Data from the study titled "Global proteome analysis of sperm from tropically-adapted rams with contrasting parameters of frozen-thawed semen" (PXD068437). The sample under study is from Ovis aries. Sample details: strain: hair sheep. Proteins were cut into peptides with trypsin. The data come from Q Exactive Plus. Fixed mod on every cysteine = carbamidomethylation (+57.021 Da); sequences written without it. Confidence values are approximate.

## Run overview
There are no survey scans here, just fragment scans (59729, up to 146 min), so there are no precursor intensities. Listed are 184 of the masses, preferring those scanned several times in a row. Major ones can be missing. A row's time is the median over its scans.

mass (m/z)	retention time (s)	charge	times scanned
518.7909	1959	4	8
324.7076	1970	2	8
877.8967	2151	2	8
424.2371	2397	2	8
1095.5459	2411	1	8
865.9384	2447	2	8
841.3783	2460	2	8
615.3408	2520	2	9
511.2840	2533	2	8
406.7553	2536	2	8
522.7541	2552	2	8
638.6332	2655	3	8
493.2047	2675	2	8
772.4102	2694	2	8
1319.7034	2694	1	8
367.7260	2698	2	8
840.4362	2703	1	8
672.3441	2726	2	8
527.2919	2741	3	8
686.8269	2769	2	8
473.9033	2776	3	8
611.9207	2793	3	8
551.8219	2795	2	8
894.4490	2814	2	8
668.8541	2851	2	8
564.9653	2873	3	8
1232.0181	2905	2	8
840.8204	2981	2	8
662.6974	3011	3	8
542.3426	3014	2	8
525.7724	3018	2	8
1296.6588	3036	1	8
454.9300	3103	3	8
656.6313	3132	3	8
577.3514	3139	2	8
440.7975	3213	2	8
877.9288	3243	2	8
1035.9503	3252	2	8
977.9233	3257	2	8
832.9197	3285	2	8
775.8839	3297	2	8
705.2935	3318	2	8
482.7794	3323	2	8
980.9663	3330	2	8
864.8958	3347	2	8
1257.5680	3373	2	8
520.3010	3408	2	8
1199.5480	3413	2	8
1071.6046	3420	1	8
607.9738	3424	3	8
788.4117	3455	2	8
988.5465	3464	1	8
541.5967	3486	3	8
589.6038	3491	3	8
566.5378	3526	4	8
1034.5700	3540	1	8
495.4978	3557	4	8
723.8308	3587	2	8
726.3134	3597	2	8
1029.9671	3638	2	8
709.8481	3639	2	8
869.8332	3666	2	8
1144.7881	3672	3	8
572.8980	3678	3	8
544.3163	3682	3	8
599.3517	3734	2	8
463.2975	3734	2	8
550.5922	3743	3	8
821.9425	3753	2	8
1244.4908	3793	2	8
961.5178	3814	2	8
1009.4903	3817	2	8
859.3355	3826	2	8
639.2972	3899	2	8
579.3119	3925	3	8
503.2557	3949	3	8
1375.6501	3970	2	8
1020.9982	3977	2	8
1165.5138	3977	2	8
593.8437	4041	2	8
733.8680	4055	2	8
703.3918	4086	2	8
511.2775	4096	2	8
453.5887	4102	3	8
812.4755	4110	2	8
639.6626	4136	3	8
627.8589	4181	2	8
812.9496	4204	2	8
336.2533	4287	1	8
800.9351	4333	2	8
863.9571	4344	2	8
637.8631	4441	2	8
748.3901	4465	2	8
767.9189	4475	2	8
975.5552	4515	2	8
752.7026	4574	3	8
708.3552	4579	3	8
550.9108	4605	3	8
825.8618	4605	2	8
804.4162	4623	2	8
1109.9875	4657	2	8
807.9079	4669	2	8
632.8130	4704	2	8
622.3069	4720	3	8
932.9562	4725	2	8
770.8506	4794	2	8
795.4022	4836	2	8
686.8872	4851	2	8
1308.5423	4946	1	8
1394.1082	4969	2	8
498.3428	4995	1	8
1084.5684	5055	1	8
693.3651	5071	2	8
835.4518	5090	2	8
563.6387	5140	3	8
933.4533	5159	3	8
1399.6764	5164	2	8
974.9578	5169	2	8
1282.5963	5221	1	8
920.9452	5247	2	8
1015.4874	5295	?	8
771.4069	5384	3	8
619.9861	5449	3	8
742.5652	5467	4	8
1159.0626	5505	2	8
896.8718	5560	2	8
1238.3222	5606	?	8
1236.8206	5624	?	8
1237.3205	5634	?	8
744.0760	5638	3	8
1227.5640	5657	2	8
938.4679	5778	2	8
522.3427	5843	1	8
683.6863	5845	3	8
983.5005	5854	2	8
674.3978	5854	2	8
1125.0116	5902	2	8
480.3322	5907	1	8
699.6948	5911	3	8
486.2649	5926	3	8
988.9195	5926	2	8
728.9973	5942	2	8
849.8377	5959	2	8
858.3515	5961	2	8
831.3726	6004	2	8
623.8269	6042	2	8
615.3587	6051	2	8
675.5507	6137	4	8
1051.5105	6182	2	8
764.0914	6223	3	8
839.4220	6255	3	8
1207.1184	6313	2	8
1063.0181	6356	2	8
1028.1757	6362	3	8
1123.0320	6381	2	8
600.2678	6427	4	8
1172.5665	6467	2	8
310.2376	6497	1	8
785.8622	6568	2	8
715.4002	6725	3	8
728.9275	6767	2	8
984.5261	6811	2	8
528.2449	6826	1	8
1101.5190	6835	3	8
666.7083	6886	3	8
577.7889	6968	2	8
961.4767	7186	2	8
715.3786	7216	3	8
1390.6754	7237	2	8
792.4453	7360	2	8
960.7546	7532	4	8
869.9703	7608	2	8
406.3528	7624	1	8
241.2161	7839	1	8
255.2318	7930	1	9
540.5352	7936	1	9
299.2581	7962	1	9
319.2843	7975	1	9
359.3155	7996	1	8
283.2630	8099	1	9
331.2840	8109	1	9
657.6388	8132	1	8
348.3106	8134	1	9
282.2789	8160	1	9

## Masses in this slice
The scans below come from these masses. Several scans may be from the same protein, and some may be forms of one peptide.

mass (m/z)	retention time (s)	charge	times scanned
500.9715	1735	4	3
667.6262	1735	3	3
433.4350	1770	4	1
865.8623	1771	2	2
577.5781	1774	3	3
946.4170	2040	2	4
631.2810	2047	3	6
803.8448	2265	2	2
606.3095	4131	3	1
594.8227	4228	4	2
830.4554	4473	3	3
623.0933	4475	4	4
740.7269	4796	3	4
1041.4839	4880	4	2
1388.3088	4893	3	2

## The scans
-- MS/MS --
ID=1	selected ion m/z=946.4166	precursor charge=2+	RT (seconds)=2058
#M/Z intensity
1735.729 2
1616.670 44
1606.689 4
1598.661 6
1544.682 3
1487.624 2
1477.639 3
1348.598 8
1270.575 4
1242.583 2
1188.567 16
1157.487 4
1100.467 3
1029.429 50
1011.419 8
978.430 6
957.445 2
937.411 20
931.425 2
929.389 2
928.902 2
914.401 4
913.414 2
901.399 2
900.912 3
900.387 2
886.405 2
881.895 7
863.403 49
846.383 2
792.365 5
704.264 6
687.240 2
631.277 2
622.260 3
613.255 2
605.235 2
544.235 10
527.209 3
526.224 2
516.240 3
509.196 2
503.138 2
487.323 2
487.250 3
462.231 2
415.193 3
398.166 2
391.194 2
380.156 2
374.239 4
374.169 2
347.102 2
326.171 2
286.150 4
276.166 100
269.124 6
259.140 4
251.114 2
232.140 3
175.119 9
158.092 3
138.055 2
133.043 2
Candidate: EREECPLDAGLCADTR
ID confidence: 99%
Alternative assignments: none
Fragment annotation:
mz,ion
175.119,y1
276.166,y2
391.194,y3
462.231,y4
622.260,y5
792.365,y7
863.403,y8
978.430,y9
1188.567,y11
1348.598,y12
1477.639,y13
1606.689,y14
881.895,y15 2+
286.150,b2
415.193,b3
544.235,b4
704.264,b5
914.401,b7
1029.429,b8
1100.467,b9
1157.487,b10
1270.575,b11
1616.670,b14
158.092,y1-NH3
259.140,y2-NH3
374.169,y3-NH3
605.235,y5-NH3
846.383,y8-NH3
269.124,b2-NH3
398.166,b3-NH3
526.224,b4-H2O
527.209,b4-NH3
687.240,b5-NH3
1011.419,b8-H2O
1598.661,b14-H2O
516.240,a4
886.405,a7
1242.583,a11
937.411,precursor-H2O 2+
326.171,PLD internal
347.102,CAD internal
133.043,imm. C(cam)

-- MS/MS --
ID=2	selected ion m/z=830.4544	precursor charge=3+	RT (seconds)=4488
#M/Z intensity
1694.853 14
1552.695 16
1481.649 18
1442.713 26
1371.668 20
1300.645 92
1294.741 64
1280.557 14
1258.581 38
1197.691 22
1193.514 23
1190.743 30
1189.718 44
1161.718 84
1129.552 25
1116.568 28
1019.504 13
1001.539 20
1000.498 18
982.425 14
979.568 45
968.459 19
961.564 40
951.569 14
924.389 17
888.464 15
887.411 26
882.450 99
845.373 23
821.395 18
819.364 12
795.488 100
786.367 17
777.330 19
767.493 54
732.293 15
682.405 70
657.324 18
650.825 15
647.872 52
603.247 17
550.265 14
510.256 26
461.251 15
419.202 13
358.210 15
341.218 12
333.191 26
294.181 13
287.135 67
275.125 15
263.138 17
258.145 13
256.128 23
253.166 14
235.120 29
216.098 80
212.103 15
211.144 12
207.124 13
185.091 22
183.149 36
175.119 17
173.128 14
Candidate: LRPAPFIPSPIPSPHPAYAFWK
ID confidence: 90%
Alternative assignments: none
Fragment annotation:
mz,ion
333.191,y2
882.450,y7
1019.504,y8
510.256,y8 2+
1116.568,y9
1300.645,y11
650.825,y11 2+
1694.853,y15
682.405,b6
795.488,b7
979.568,b9
1189.718,b11
550.265,y9-NH3 2+
253.166,b2-NH3
175.119,b3-H2O 2+
961.564,b9-H2O
767.493,a7
1161.718,a11
358.210,PFI internal
419.202,PSPH internal

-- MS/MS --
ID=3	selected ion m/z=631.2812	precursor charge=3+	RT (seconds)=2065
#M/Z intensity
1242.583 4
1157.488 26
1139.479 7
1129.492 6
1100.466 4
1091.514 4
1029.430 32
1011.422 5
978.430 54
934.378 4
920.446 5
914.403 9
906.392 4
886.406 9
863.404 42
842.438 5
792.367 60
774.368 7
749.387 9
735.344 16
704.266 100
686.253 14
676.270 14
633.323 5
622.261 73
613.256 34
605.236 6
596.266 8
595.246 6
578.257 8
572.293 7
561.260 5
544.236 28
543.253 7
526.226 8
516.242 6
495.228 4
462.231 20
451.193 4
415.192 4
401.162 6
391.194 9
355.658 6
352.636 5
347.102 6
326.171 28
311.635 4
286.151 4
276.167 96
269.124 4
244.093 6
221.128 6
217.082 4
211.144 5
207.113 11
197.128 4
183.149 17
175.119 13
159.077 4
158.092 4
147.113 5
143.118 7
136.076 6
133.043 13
The same neutral mass as scan 1, at another charge and at about the same time. The peaks in common include scan 1's y1, y2, y3, y4, y5, y7, y8 and y9.
Candidate: EREECPLDAGLCADTR
ID confidence: 99%
Alternative assignments: none
Fragment annotation:
mz,ion
175.119,y1
276.167,y2
391.194,y3
462.231,y4
622.261,y5
311.635,y5 2+
735.344,y6
792.367,y7
863.404,y8
978.430,y9
1091.514,y10
286.151,b2
415.192,b3
544.236,b4
704.266,b5
352.636,b5 2+
401.162,b6 2+
914.403,b7
1029.430,b8
1100.466,b9
1157.488,b10
158.092,y1-NH3
605.236,y5-NH3
269.124,b2-NH3
526.226,b4-H2O
686.253,b5-H2O
1011.422,b8-H2O
1139.479,b10-H2O
516.242,a4
676.270,a5
886.406,a7
1129.492,a10
183.149,PL-CO internal
211.144,PL internal
217.082,DT internal
244.093,DAG internal
326.171,PLD internal
347.102,CAD internal
133.043,imm. C(cam)

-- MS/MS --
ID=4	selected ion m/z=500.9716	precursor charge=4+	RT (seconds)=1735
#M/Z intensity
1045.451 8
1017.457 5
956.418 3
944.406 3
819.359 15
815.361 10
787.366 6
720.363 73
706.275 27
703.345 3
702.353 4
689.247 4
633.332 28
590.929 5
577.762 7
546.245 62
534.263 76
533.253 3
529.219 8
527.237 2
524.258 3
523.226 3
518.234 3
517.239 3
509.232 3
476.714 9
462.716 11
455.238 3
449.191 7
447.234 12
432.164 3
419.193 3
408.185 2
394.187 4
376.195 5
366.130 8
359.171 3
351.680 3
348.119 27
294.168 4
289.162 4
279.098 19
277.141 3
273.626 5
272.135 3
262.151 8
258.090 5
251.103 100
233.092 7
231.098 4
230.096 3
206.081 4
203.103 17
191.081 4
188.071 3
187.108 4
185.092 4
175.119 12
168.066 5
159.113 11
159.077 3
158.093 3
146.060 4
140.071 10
Candidate: TEHRPCTYHLCPCNR
ID confidence: 99%
Alternative assignments: none
Fragment annotation:
mz,ion
175.119,y1
289.162,y2
449.191,y3
546.245,y4
273.626,y4 2+
706.275,y5
819.359,y6
956.418,y7
590.929,y13 3+
231.098,b2
524.258,b4
1045.451,b8
523.226,b8 2+
518.234,b12 3+
158.093,y1-NH3
272.135,y2-NH3
432.164,y3-NH3
529.219,y4-NH3
689.247,y5-NH3
203.103,a2
1017.457,a8

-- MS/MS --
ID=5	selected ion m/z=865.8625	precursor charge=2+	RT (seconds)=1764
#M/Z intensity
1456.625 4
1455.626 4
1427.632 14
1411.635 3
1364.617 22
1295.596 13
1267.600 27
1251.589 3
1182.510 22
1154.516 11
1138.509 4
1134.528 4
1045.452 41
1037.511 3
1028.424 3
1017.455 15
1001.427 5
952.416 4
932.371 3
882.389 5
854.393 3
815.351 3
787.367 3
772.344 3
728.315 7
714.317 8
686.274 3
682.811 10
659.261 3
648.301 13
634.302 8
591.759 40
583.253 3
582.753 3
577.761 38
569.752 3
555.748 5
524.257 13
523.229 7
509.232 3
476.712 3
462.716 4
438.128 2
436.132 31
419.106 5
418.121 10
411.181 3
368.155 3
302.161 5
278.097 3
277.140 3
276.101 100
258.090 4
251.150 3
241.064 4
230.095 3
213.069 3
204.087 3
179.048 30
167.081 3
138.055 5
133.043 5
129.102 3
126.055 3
Relative to scan 4, this peptide measures about 270.15 Da lighter. The peaks in common include scan 4's b4, b8 and b8 2+. Moved by the same mass: scan 4's y3 to 179.048 (y1 here), y4 to 276.101 (y2 here), y5 to 436.132 (y3 here), y7 to 686.274 (y5 here).
Candidate: TEHRPCTYHLCPC
ID confidence: 99%
Alternative assignments: none
Fragment annotation:
mz,ion
179.048,y1
276.101,y2
436.132,y3
686.274,y5
368.155,b3
524.257,b4
882.389,b7
1045.452,b8
523.229,b8 2+
1182.510,b9
591.759,b9 2+
1295.596,b10
648.301,b10 2+
1455.626,b11
728.315,b11 2+
258.090,y2-H2O
418.121,y3-H2O
932.371,y7-H2O
1028.424,b8-NH3
582.753,b9-H2O 2+
854.393,a7
1017.455,a8
1154.516,a9
1267.600,a10
1427.632,a11
251.150,HL internal
411.181,HLC internal
659.261,PCTYH internal
772.344,PCTYHL internal
133.043,imm. C(cam)
583.253,b9-H2O 2+ 13C
1456.625,b11 13C

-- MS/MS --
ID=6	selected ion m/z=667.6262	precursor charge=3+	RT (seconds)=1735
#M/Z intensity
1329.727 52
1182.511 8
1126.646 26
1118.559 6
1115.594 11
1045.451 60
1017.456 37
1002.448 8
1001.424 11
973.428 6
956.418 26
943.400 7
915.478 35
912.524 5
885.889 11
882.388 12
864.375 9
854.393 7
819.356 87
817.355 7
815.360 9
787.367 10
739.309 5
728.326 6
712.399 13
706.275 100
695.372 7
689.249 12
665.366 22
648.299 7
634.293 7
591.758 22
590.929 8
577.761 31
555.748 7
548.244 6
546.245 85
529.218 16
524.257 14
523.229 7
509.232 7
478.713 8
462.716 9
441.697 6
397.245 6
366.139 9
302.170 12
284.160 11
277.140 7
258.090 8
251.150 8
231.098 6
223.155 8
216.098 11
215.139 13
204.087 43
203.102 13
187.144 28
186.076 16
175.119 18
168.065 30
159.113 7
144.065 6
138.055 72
Same neutral mass as scan 4, at another charge and at about the same time. The peaks in common include scan 4's b8, b8 2+, y1, y4, y5, y6, y7 and y13 3+.
Candidate: TEHRPCTYHLCPCNR
ID confidence: 99%
Alternative assignments: none
Fragment annotation:
mz,ion
175.119,y1
546.245,y4
706.275,y5
819.356,y6
956.418,y7
478.713,y7 2+
739.309,y11 2+
817.355,y12 2+
885.889,y13 2+
590.929,y13 3+
231.098,b2
524.257,b4
882.388,b7
441.697,b7 2+
1045.451,b8
523.229,b8 2+
1182.511,b9
591.758,b9 2+
648.299,b10 2+
529.218,y4-NH3
689.249,y5-NH3
864.375,b7-H2O
203.102,a2
854.393,a7
1017.456,a8
223.155,HL-CO internal
251.150,HL internal
258.090,PC internal

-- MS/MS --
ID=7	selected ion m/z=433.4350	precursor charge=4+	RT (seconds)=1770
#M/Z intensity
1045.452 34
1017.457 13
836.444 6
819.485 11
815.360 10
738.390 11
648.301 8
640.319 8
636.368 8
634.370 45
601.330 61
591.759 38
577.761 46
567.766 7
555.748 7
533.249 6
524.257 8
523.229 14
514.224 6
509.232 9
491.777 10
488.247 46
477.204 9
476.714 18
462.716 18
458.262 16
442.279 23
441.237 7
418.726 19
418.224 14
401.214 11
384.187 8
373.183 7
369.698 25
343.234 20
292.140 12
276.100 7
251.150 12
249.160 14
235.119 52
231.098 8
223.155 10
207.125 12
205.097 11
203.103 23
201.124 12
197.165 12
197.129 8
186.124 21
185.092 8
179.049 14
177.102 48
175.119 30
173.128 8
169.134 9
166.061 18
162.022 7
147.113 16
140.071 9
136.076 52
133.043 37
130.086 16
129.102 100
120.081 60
Same neutral mass as scan 5, at another charge and at about the same time. Shared peaks include that scan's b4, b8, b8 2+, b9 2+, b10 2+, y1 and y2.
Candidate: TEHRPCTYHLCPC
ID confidence: 95%
Alternative assignments: none
Fragment annotation:
mz,ion
179.049,y1
276.100,y2
231.098,b2
524.257,b4
1045.452,b8
523.229,b8 2+
591.759,b9 2+
648.301,b10 2+
514.224,b8-H2O 2+
203.103,a2
1017.457,a8
133.043,imm. C(cam)
136.076,imm. Y

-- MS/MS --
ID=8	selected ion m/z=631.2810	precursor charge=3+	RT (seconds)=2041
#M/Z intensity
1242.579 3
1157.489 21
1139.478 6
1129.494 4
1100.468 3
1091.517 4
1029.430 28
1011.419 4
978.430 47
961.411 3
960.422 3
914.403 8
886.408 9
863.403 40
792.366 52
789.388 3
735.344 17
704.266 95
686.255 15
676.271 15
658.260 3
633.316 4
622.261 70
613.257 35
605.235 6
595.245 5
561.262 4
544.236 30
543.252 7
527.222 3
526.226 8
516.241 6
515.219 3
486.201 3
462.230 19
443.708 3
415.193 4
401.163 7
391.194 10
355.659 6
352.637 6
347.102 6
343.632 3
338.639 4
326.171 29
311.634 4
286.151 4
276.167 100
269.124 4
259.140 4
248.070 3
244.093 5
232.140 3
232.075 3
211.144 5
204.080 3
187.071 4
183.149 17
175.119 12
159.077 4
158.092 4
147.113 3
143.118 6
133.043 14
Same precursor as scan 3 and at about the same time. The peaks in common include scan 3's y4, y5, y5 2+, y6, y7, y8, y9 and y10.
Candidate: EREECPLDAGLCADTR
ID confidence: 99%
Alternative assignments: none
Fragment annotation:
mz,ion
175.119,y1
276.167,y2
391.194,y3
462.230,y4
622.261,y5
311.634,y5 2+
735.344,y6
792.366,y7
863.403,y8
978.430,y9
1091.517,y10
286.151,b2
415.193,b3
544.236,b4
704.266,b5
352.637,b5 2+
401.163,b6 2+
914.403,b7
1029.430,b8
515.219,b8 2+
1100.468,b9
1157.489,b10
158.092,y1-NH3
259.140,y2-NH3
605.235,y5-NH3
960.422,y9-H2O
961.411,y9-NH3
269.124,b2-NH3
526.226,b4-H2O
686.255,b5-H2O
343.632,b5-H2O 2+
1011.419,b8-H2O
1139.478,b10-H2O
516.241,a4
676.271,a5
886.408,a7
1129.494,a10
159.077,DA-CO internal
183.149,PL-CO internal
187.071,DA internal
204.080,CA-CO internal
211.144,PL internal
232.075,CA internal
244.093,DAG internal
326.171,PLD internal
347.102,CAD internal
486.201,CPLD internal
133.043,imm. C(cam)

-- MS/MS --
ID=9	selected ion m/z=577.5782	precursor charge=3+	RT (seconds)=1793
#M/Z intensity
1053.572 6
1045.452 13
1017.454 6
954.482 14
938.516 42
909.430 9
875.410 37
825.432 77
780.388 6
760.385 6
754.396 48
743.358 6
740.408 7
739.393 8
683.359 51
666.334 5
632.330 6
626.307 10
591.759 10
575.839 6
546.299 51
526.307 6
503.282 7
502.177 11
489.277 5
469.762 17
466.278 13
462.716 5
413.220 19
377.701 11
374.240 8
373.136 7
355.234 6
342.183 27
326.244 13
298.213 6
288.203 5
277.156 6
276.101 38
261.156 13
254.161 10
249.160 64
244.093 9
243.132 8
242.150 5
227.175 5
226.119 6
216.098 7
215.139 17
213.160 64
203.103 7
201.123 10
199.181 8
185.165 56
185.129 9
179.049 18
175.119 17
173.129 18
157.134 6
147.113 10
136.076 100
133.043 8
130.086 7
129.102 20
Same neutral mass as scan 7, at another charge and at about the same time. The peaks in common include that scan's b8, b9 2+, y1 and y2.
Candidate: TEHRPCTYHLCPC
ID confidence: 70%
Alternative assignments: none
Fragment annotation:
mz,ion
179.049,y1
276.101,y2
1045.452,b8
591.759,b9 2+
203.103,a2
1017.454,a8
133.043,imm. C(cam)
136.076,imm. Y

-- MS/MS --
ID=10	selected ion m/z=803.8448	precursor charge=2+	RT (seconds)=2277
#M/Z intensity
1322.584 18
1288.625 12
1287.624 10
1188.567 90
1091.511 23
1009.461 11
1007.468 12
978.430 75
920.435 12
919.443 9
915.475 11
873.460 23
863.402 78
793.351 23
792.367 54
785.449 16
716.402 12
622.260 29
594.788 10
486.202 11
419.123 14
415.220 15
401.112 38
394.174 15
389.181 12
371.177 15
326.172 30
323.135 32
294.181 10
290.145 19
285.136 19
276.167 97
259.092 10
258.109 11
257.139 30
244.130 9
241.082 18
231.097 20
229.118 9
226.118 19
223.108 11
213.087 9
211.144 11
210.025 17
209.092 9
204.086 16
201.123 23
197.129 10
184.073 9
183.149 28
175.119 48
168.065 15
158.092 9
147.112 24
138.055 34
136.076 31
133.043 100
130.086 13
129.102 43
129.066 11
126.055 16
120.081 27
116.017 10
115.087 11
Relative to scan 1, this peptide measures about 285.14 Da lighter. The peaks in common include that scan's y1, y2, y5, y7, y8, y9 and y11. Shifted by that mass: scan 1's b4 to 259.092 (b2 here), b5 to 419.123 (b3 here).
Candidate: EECPLDAGLCADTR
ID confidence: 99%
Alternative assignments: none
Fragment annotation:
mz,ion
175.119,y1
276.167,y2
622.260,y5
792.367,y7
863.402,y8
978.430,y9
1091.511,y10
1188.567,y11
594.788,y11 2+
259.092,b2
419.123,b3
158.092,y1-NH3
241.082,b2-H2O
401.112,b3-H2O
231.097,a2
129.066,AG internal
183.149,PL-CO internal
201.123,LD-CO internal
211.144,PL internal
229.118,LD internal
326.172,PLD internal
371.177,CPL internal
486.202,CPLD internal
133.043,imm. C(cam)

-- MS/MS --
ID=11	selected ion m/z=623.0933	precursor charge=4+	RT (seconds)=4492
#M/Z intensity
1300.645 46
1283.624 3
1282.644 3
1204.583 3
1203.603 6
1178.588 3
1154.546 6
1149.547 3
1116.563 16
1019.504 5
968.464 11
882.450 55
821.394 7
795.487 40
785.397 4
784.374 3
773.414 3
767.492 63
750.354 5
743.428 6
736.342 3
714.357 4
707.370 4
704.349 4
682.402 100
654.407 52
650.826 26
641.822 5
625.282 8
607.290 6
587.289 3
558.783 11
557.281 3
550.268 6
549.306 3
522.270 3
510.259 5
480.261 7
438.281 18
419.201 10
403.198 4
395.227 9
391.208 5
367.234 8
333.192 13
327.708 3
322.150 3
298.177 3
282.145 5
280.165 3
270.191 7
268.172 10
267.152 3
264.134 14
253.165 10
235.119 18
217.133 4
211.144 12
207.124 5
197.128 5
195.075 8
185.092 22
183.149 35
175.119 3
Same neutral mass as scan 2, in a different charge state and at about the same time. Recurring here: that scan's b7, y2, y7, y8, y8 2+, y9, y11 and y11 2+.
Candidate: LRPAPFIPSPIPSPHPAYAFWK
ID confidence: 99%
Alternative assignments: none
Fragment annotation:
mz,ion
333.192,y2
480.261,y3
714.357,y5
785.397,y6
882.450,y7
1019.504,y8
510.259,y8 2+
1116.563,y9
558.783,y9 2+
1203.603,y10
1300.645,y11
650.826,y11 2+
707.370,y12 2+
270.191,b2
438.281,b4
268.172,b5 2+
682.402,b6
795.487,b7
550.268,y9-NH3 2+
1282.644,y11-H2O
1283.624,y11-NH3
641.822,y11-H2O 2+
253.165,b2-NH3
175.119,b3-H2O 2+
654.407,a6
767.492,a7
183.149,IP-CO internal
185.092,PS internal
207.124,PH-CO internal
211.144,IP internal
235.119,PH internal
264.134,PSP-H2O internal
280.165,IPS-H2O internal
282.145,PSP internal
298.177,IPS internal
322.150,SPH internal
395.227,IPSP internal
403.198,PAYA internal
419.201,PSPH internal
587.289,PSPHPA internal
736.342,PAYAFW internal

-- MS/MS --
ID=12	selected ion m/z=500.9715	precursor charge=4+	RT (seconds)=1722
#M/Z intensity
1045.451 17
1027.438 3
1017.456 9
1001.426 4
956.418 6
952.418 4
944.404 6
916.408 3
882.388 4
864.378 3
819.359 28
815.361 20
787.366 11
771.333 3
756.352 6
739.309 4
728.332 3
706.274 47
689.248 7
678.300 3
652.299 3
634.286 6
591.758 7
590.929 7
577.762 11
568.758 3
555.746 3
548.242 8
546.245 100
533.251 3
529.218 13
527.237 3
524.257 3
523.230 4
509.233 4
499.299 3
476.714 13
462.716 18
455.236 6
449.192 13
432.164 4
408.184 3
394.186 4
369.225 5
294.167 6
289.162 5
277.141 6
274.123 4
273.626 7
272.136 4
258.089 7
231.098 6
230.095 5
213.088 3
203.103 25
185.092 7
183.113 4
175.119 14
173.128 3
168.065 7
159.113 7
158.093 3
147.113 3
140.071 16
Same neutral mass as scan 6, in a different charge state and at about the same time. Shared peaks include scan 6's b9 2+, y1, y4, y5, y6, y7, y11 2+ and y13 3+.
Candidate: TEHRPCTYHLCPCNR
ID confidence: 99%
Alternative assignments: none
Fragment annotation:
mz,ion
175.119,y1
289.162,y2
449.192,y3
546.245,y4
273.626,y4 2+
706.274,y5
819.359,y6
956.418,y7
739.309,y11 2+
590.929,y13 3+
231.098,b2
524.257,b4
882.388,b7
1045.451,b8
523.230,b8 2+
591.758,b9 2+
158.093,y1-NH3
272.136,y2-NH3
432.164,y3-NH3
529.218,y4-NH3
689.248,y5-NH3
213.088,b2-H2O
864.378,b7-H2O
1027.438,b8-H2O
203.103,a2
1017.456,a8
230.095,PC-CO internal
258.089,PC internal
274.123,LC internal
294.167,HR internal

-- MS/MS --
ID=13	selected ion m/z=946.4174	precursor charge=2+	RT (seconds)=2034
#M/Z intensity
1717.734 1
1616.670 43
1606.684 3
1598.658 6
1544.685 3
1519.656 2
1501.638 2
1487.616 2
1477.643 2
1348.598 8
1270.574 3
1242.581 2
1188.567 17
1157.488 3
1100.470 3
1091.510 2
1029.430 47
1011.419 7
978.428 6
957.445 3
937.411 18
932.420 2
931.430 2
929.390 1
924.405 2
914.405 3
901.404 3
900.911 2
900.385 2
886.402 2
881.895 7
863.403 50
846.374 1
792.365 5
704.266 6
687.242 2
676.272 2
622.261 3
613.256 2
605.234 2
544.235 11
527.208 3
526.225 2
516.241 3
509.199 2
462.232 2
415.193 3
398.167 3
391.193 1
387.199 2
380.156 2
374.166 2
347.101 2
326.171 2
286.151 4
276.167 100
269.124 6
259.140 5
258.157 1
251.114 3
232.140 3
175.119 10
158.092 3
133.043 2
Same neutral mass as scan 8, in a different charge state and at about the same time. The peaks in common include that scan's y2, y3, y4, y5, y7, y8, y9 and y10.
Candidate: EREECPLDAGLCADTR
ID confidence: 99%
Alternative assignments: none
Fragment annotation:
mz,ion
175.119,y1
276.167,y2
391.193,y3
462.232,y4
622.261,y5
792.365,y7
863.403,y8
978.428,y9
1091.510,y10
1188.567,y11
1348.598,y12
1477.643,y13
1606.684,y14
881.895,y15 2+
286.151,b2
415.193,b3
544.235,b4
704.266,b5
914.405,b7
1029.430,b8
1100.470,b9
1157.488,b10
1270.574,b11
1501.638,b13
1616.670,b14
158.092,y1-NH3
259.140,y2-NH3
374.166,y3-NH3
605.234,y5-NH3
846.374,y8-NH3
269.124,b2-NH3
398.167,b3-NH3
526.225,b4-H2O
527.208,b4-NH3
687.242,b5-NH3
1011.419,b8-H2O
1598.658,b14-H2O
258.157,a2
387.199,a3
516.241,a4
676.272,a5
886.402,a7
1242.581,a11
937.411,precursor-H2O 2+
326.171,PLD internal
347.101,CAD internal
133.043,imm. C(cam)

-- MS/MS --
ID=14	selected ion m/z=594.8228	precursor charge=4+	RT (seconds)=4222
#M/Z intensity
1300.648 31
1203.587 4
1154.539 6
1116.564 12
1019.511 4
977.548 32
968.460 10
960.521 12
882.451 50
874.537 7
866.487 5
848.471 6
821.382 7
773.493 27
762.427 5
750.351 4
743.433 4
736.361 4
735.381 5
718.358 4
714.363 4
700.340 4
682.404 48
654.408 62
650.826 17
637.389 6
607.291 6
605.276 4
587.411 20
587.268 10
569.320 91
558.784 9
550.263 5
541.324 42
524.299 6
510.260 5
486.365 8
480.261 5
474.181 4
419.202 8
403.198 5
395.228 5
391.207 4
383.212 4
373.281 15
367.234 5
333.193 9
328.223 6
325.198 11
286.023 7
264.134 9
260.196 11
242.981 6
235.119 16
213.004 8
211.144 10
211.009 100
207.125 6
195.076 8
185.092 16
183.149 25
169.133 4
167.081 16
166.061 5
Compared with scan 2, the neutral mass is about 113.08 Da lighter. The peaks in common include that scan's y2, y7, y8, y8 2+, y9, y11 and y11 2+. Shifted by that mass: scan 2's b6 to 569.320 (b5 here), b7 to 682.404 (b6 here), b9 to 866.487 (b8 here).
Candidate: RPAPFIPSPIPSPHPAYAFWK
ID confidence: 99%
Alternative assignments: none
Fragment annotation:
mz,ion
333.193,y2
480.261,y3
714.363,y5
882.451,y7
1019.511,y8
510.260,y8 2+
1116.564,y9
558.784,y9 2+
1203.587,y10
1300.648,y11
650.826,y11 2+
325.198,b3
569.320,b5
682.404,b6
866.487,b8
762.427,b7-NH3
848.471,b8-H2O
541.324,a5
654.408,a6
395.228,IPSP internal
403.198,PAYA internal
419.202,PSPH internal
550.263,PAYAF internal

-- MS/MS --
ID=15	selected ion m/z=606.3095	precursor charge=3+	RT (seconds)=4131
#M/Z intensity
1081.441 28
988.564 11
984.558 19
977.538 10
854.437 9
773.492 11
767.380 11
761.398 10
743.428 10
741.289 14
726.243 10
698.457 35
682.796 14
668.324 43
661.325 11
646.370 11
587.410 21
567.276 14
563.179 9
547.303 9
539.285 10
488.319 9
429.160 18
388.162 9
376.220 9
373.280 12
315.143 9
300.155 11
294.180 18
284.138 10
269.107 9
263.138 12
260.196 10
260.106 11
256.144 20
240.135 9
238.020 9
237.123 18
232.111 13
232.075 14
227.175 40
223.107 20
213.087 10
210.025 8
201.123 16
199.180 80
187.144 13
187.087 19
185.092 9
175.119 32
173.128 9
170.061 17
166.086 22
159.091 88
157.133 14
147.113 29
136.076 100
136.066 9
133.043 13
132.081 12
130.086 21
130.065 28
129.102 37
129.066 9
Candidate: LILLPWGPWHCHCK
ID confidence: 90%
Alternative assignments: none
Fragment annotation:
mz,ion
147.113,y1
741.289,y5
1081.441,y8
682.796,y10 2+
227.175,b2
129.102,y1-H2O
130.086,y1-NH3
199.180,a2
133.043,imm. C(cam)
159.091,imm. W

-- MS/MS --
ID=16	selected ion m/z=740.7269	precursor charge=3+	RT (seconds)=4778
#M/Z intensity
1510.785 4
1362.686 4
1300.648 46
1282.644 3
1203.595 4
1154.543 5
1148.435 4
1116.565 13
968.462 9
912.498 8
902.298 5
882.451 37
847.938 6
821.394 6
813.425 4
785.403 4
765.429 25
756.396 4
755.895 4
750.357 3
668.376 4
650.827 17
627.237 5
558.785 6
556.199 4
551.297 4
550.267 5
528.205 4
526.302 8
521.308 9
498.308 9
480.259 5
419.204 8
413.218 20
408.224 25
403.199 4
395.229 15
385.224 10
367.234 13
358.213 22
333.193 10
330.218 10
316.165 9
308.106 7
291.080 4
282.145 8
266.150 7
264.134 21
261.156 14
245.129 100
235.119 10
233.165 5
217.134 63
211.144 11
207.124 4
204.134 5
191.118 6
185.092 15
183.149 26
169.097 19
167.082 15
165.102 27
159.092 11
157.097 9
Compared with scan 14, this peptide measures about 156.10 Da lighter. Recurring here: that scan's y2, y3, y7, y9, y9 2+, y10, y11 and y11 2+. Shifted by that mass: that scan's b3 to 169.097 (b2 here), b5 to 413.218 (b4 here), b6 to 526.302 (b5 here).
Candidate: PAPFIPSPIPSPHPAYAFWK
ID confidence: 99%
Alternative assignments: none
Fragment annotation:
mz,ion
333.193,y2
480.259,y3
551.297,y4
785.403,y6
882.451,y7
1116.565,y9
558.785,y9 2+
1203.595,y10
1300.648,y11
650.827,y11 2+
1510.785,y13
755.895,y13 2+
847.938,y15 2+
169.097,b2
266.150,b3
413.218,b4
526.302,b5
316.165,y2-NH3
550.267,y9-NH3 2+
1282.644,y11-H2O
385.224,a4
498.308,a5
264.134,PSP-H2O internal
282.145,PSP internal
358.213,PFI internal
395.229,IPSP internal
403.199,PAYA internal
419.204,PSPH internal
159.092,imm. W
756.396,y13 2+ 13C

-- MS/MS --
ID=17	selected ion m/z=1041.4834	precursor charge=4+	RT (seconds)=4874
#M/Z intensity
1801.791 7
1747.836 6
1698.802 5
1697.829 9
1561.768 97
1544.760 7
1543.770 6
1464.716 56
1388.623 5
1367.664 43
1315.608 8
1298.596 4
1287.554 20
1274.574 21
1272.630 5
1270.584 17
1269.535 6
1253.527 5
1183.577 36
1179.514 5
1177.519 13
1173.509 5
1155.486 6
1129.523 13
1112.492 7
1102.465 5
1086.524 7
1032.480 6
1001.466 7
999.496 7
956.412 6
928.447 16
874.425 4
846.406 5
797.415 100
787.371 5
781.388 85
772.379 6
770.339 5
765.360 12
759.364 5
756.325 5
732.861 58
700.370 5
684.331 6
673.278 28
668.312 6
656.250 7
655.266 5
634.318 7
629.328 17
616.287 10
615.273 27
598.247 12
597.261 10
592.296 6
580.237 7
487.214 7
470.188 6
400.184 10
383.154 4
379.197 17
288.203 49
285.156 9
Candidate: ANVDSQPSDSTANPWSSAGSTLNQWPPPSPSAMPAPEDLR
ID confidence: 99%
Alternative assignments: none
Fragment annotation:
mz,ion
288.203,y2
629.328,y5
700.370,y6
797.415,y7
928.447,y8
999.496,y9
1086.524,y10
1183.577,y11
592.296,y11 2+
1367.664,y13
684.331,y13 2+
1464.716,y14
732.861,y14 2+
1561.768,y15
781.388,y15 2+
1747.836,y16
874.425,y16 2+
285.156,b3
400.184,b4
487.214,b5
615.273,b6
1102.465,b11
1173.509,b12
1287.554,b13
1543.770,y15-H2O
1544.760,y15-NH3
772.379,y15-H2O 2+
383.154,b4-NH3
470.188,b5-NH3
597.261,b6-H2O
598.247,b6-NH3
1155.486,b12-H2O
1269.535,b13-H2O
379.197,PPPS internal

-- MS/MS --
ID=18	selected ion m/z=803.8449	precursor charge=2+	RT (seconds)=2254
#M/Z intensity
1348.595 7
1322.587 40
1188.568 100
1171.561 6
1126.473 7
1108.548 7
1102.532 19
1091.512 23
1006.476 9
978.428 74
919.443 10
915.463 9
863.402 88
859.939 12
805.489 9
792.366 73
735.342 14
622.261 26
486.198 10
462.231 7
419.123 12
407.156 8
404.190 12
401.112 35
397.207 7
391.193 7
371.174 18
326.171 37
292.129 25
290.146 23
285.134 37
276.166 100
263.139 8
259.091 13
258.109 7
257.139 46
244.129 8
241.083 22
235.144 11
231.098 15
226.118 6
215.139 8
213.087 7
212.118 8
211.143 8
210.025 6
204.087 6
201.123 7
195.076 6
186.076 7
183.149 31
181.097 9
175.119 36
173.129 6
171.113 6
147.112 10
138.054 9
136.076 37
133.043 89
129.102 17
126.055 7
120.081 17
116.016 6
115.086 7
The same precursor as scan 10 and at about the same time. The peaks in common include that scan's y1, y2, y5, y7, y8, y9, y10 and y11.
Candidate: EECPLDAGLCADTR
ID confidence: 99%
Alternative assignments: none
Fragment annotation:
mz,ion
175.119,y1
276.166,y2
391.193,y3
462.231,y4
622.261,y5
735.342,y6
792.366,y7
863.402,y8
978.428,y9
1091.512,y10
1188.568,y11
1348.595,y12
259.091,b2
419.123,b3
241.083,b2-H2O
401.112,b3-H2O
231.098,a2
171.113,GL internal
183.149,PL-CO internal
211.143,PL internal
326.171,PLD internal
371.174,CPL internal
397.207,PLDA internal
486.198,CPLD internal
133.043,imm. C(cam)

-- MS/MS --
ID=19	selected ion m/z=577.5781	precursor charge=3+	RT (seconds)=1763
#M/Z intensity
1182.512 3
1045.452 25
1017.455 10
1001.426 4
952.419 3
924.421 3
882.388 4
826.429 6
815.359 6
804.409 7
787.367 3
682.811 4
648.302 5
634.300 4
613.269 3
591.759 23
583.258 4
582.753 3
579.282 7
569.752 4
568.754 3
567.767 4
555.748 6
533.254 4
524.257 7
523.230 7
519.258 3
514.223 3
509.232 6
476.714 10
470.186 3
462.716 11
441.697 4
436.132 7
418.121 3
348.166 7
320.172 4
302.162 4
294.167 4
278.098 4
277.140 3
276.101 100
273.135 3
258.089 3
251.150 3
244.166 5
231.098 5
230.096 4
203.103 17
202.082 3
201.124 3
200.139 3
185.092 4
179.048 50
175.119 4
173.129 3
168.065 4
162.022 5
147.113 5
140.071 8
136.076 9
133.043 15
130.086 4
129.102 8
The same neutral mass as scan 7, at another charge and at about the same time. Recurring here: scan 7's b2, b4, b8, b8 2+, b9 2+, b10 2+, y1 and y2.
Candidate: TEHRPCTYHLCPC
ID confidence: 99%
Alternative assignments: none
Fragment annotation:
mz,ion
179.048,y1
276.101,y2
436.132,y3
231.098,b2
524.257,b4
882.388,b7
441.697,b7 2+
1045.452,b8
523.230,b8 2+
1182.512,b9
591.759,b9 2+
648.302,b10 2+
258.089,y2-H2O
418.121,y3-H2O
514.223,b8-H2O 2+
582.753,b9-H2O 2+
203.103,a2
1017.455,a8
251.150,HL internal
294.167,HR internal
133.043,imm. C(cam)
136.076,imm. Y
583.258,b9-H2O 2+ 13C

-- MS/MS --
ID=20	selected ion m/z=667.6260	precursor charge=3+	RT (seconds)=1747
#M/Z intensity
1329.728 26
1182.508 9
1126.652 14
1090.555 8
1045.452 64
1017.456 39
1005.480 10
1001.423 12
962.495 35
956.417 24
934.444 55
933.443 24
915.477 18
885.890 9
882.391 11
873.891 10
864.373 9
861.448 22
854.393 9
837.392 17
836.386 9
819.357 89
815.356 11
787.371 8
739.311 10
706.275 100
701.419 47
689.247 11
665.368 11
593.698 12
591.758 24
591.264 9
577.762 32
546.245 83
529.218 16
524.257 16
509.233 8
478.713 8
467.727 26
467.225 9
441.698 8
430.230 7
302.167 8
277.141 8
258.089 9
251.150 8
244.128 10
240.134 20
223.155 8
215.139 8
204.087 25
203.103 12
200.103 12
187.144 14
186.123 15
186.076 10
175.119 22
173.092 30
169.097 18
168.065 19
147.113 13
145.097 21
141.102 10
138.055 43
Same precursor as scan 6 and at about the same time. Shared peaks include scan 6's y1, y4, y5, y6, y7, y7 2+, y11 2+ and y13 2+.
Candidate: TEHRPCTYHLCPCNR
ID confidence: 99%
Alternative assignments: none
Fragment annotation:
mz,ion
175.119,y1
546.245,y4
706.275,y5
819.357,y6
956.417,y7
478.713,y7 2+
739.311,y11 2+
885.890,y13 2+
524.257,b4
882.391,b7
441.698,b7 2+
1045.452,b8
1182.508,b9
591.758,b9 2+
529.218,y4-NH3
689.247,y5-NH3
864.373,b7-H2O
203.103,a2
854.393,a7
1017.456,a8

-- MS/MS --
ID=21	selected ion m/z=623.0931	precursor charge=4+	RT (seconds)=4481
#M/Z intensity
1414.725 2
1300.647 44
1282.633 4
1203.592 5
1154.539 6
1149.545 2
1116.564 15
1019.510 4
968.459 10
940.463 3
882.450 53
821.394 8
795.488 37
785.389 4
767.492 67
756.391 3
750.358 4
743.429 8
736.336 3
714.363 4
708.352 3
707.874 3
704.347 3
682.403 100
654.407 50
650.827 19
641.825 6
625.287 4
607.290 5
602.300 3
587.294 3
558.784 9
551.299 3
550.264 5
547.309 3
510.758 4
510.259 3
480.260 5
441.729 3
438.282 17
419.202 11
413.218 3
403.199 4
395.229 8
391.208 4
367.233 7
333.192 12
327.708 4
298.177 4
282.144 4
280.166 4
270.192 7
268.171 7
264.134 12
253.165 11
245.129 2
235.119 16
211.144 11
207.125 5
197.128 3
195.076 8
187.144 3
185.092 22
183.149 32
The same precursor as scan 11 and at about the same time. Shared peaks include scan 11's y7, y8, y8 2+, y9, y9 2+, y10, y11 and y11 2+.
Candidate: LRPAPFIPSPIPSPHPAYAFWK
ID confidence: 99%
Alternative assignments: none
Fragment annotation:
mz,ion
333.192,y2
480.260,y3
551.299,y4
714.363,y5
882.450,y7
441.729,y7 2+
1019.510,y8
510.259,y8 2+
1116.564,y9
558.784,y9 2+
1203.592,y10
602.300,y10 2+
1300.647,y11
650.827,y11 2+
270.192,b2
438.282,b4
268.171,b5 2+
682.403,b6
795.488,b7
1282.633,y11-H2O
641.825,y11-H2O 2+
253.165,b2-NH3
654.407,a6
767.492,a7
183.149,IP-CO internal
185.092,PS internal
207.125,PH-CO internal
211.144,IP internal
235.119,PH internal
245.129,PF internal
264.134,PSP-H2O internal
280.166,IPS-H2O internal
282.144,PSP internal
298.177,IPS internal
395.229,IPSP internal
403.199,PAYA internal
413.218,PAPF internal
419.202,PSPH internal
550.264,PAYAF internal
587.294,PSPHPA internal

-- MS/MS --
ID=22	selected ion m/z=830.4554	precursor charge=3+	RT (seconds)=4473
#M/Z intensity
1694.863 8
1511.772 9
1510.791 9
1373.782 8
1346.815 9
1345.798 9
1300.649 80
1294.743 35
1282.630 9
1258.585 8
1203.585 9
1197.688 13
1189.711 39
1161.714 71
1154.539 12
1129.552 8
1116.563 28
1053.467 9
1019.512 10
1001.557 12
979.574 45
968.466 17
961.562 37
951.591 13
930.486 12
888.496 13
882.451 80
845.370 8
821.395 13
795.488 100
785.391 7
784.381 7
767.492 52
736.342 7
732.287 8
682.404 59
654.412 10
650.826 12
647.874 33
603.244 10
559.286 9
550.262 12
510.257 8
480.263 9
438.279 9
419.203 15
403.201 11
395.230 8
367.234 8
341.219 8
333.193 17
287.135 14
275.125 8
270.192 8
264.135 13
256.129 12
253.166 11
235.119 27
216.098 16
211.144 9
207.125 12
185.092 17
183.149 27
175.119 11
Same neutral mass as scan 11, in a different charge state and at about the same time. Recurring here: scan 11's y6, y7, y8, y8 2+, y9, y10, y11 and y11 2+.
Candidate: LRPAPFIPSPIPSPHPAYAFWK
ID confidence: 99%
Alternative assignments: none
Fragment annotation:
mz,ion
333.193,y2
480.263,y3
785.391,y6
882.451,y7
1019.512,y8
510.257,y8 2+
1116.563,y9
1203.585,y10
1300.649,y11
650.826,y11 2+
1510.791,y13
1694.863,y15
270.192,b2
438.279,b4
682.404,b6
795.488,b7
979.574,b9
1189.711,b11
1373.782,b13
888.496,b17 2+
1282.630,y11-H2O
253.166,b2-NH3
175.119,b3-H2O 2+
961.562,b9-H2O
654.412,a6
767.492,a7
1161.714,a11
1345.798,a13
183.149,IP-CO internal
185.092,PS internal
207.125,PH-CO internal
211.144,IP internal
235.119,PH internal
395.230,IPSP internal
419.203,PSPH internal
550.262,PAYAF internal
736.342,PAYAFW internal

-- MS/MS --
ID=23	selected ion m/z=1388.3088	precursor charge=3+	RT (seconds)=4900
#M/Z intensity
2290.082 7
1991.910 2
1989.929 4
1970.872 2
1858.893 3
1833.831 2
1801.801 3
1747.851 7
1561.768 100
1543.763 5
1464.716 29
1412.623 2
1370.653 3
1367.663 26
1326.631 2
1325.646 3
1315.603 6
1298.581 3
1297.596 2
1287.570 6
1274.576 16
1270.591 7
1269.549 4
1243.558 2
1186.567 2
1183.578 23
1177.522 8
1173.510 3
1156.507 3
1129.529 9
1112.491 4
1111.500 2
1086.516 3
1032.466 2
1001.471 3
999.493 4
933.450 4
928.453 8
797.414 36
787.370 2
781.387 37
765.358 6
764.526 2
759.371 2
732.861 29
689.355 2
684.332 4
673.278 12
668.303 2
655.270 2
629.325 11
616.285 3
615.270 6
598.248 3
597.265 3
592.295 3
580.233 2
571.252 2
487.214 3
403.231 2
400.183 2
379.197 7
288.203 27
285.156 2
Same neutral mass as scan 17, at another charge and at about the same time. Shared peaks include that scan's y11 2+, y13, y13 2+, y14, y14 2+, y15, y15 2+ and y16.
Candidate: ANVDSQPSDSTANPWSSAGSTLNQWPPPSPSAMPAPEDLR
ID confidence: 99%
Alternative assignments: none
Fragment annotation:
mz,ion
288.203,y2
403.231,y3
629.325,y5
797.414,y7
928.453,y8
999.493,y9
1086.516,y10
1183.578,y11
592.295,y11 2+
1367.663,y13
684.332,y13 2+
1464.716,y14
732.861,y14 2+
1561.768,y15
781.387,y15 2+
1747.851,y16
285.156,b3
400.183,b4
487.214,b5
615.270,b6
1173.510,b12
1543.763,y15-H2O
1858.893,y17-NH3
597.265,b6-H2O
598.248,b6-NH3
379.197,PPPS internal
571.252,PSPSAM internal

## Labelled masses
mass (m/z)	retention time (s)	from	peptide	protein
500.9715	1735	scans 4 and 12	TEHRPCTYHLCPCNR	Putative WW-binding domain-containing protein (A0A836AP73)
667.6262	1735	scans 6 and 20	TEHRPCTYHLCPCNR	Putative WW-binding domain-containing protein (A0A836AP73)
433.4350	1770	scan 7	TEHRPCTYHLCPC	Putative WW-binding domain-containing protein (A0A836AP73)
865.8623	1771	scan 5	TEHRPCTYHLCPC	Putative WW-binding domain-containing protein (A0A836AP73)
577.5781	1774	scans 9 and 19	TEHRPCTYHLCPC	Putative WW-binding domain-containing protein (A0A836AP73)
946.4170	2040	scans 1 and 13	EREECPLDAGLCADTR	Putative WW-binding domain-containing protein (A0A836AP73)
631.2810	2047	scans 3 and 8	EREECPLDAGLCADTR	Putative WW-binding domain-containing protein (A0A836AP73)
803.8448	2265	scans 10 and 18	EECPLDAGLCADTR	Putative WW-binding domain-containing protein (A0A836AP73)
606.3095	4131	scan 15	LILLPWGPWHCHCK	Putative WW-binding domain-containing protein (A0A836AP73)
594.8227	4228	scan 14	RPAPFIPSPIPSPHPAYAFWK	Putative WW-binding domain-containing protein (A0A836AP73)
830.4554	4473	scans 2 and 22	LRPAPFIPSPIPSPHPAYAFWK	Putative WW-binding domain-containing protein (A0A836AP73)
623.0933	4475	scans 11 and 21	LRPAPFIPSPIPSPHPAYAFWK	Putative WW-binding domain-containing protein (A0A836AP73)
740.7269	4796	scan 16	PAPFIPSPIPSPHPAYAFWK	Putative WW-binding domain-containing protein (A0A836AP73)
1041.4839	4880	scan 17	ANVDSQPSDSTANPWSSAGSTLNQWPPPSPSAMPAPEDLR	Putative WW-binding domain-containing protein (A0A836AP73)
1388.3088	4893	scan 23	ANVDSQPSDSTANPWSSAGSTLNQWPPPSPSAMPAPEDLR	Putative WW-binding domain-containing protein (A0A836AP73)

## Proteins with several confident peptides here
- Scans 1, 2, 3, 4, 5, 6, 7, 8, 10, 11, 12, 13, 14, 15, 16, 17, 18, 19, 20, 21, 22 and 23: 9 peptides of Putative WW-binding domain-containing protein (JEQ12_000823, A0A836AP73). These scans cover residues 160-213, 242-272 and 301-322 of its 585 residues. Scan 9 may belong here too.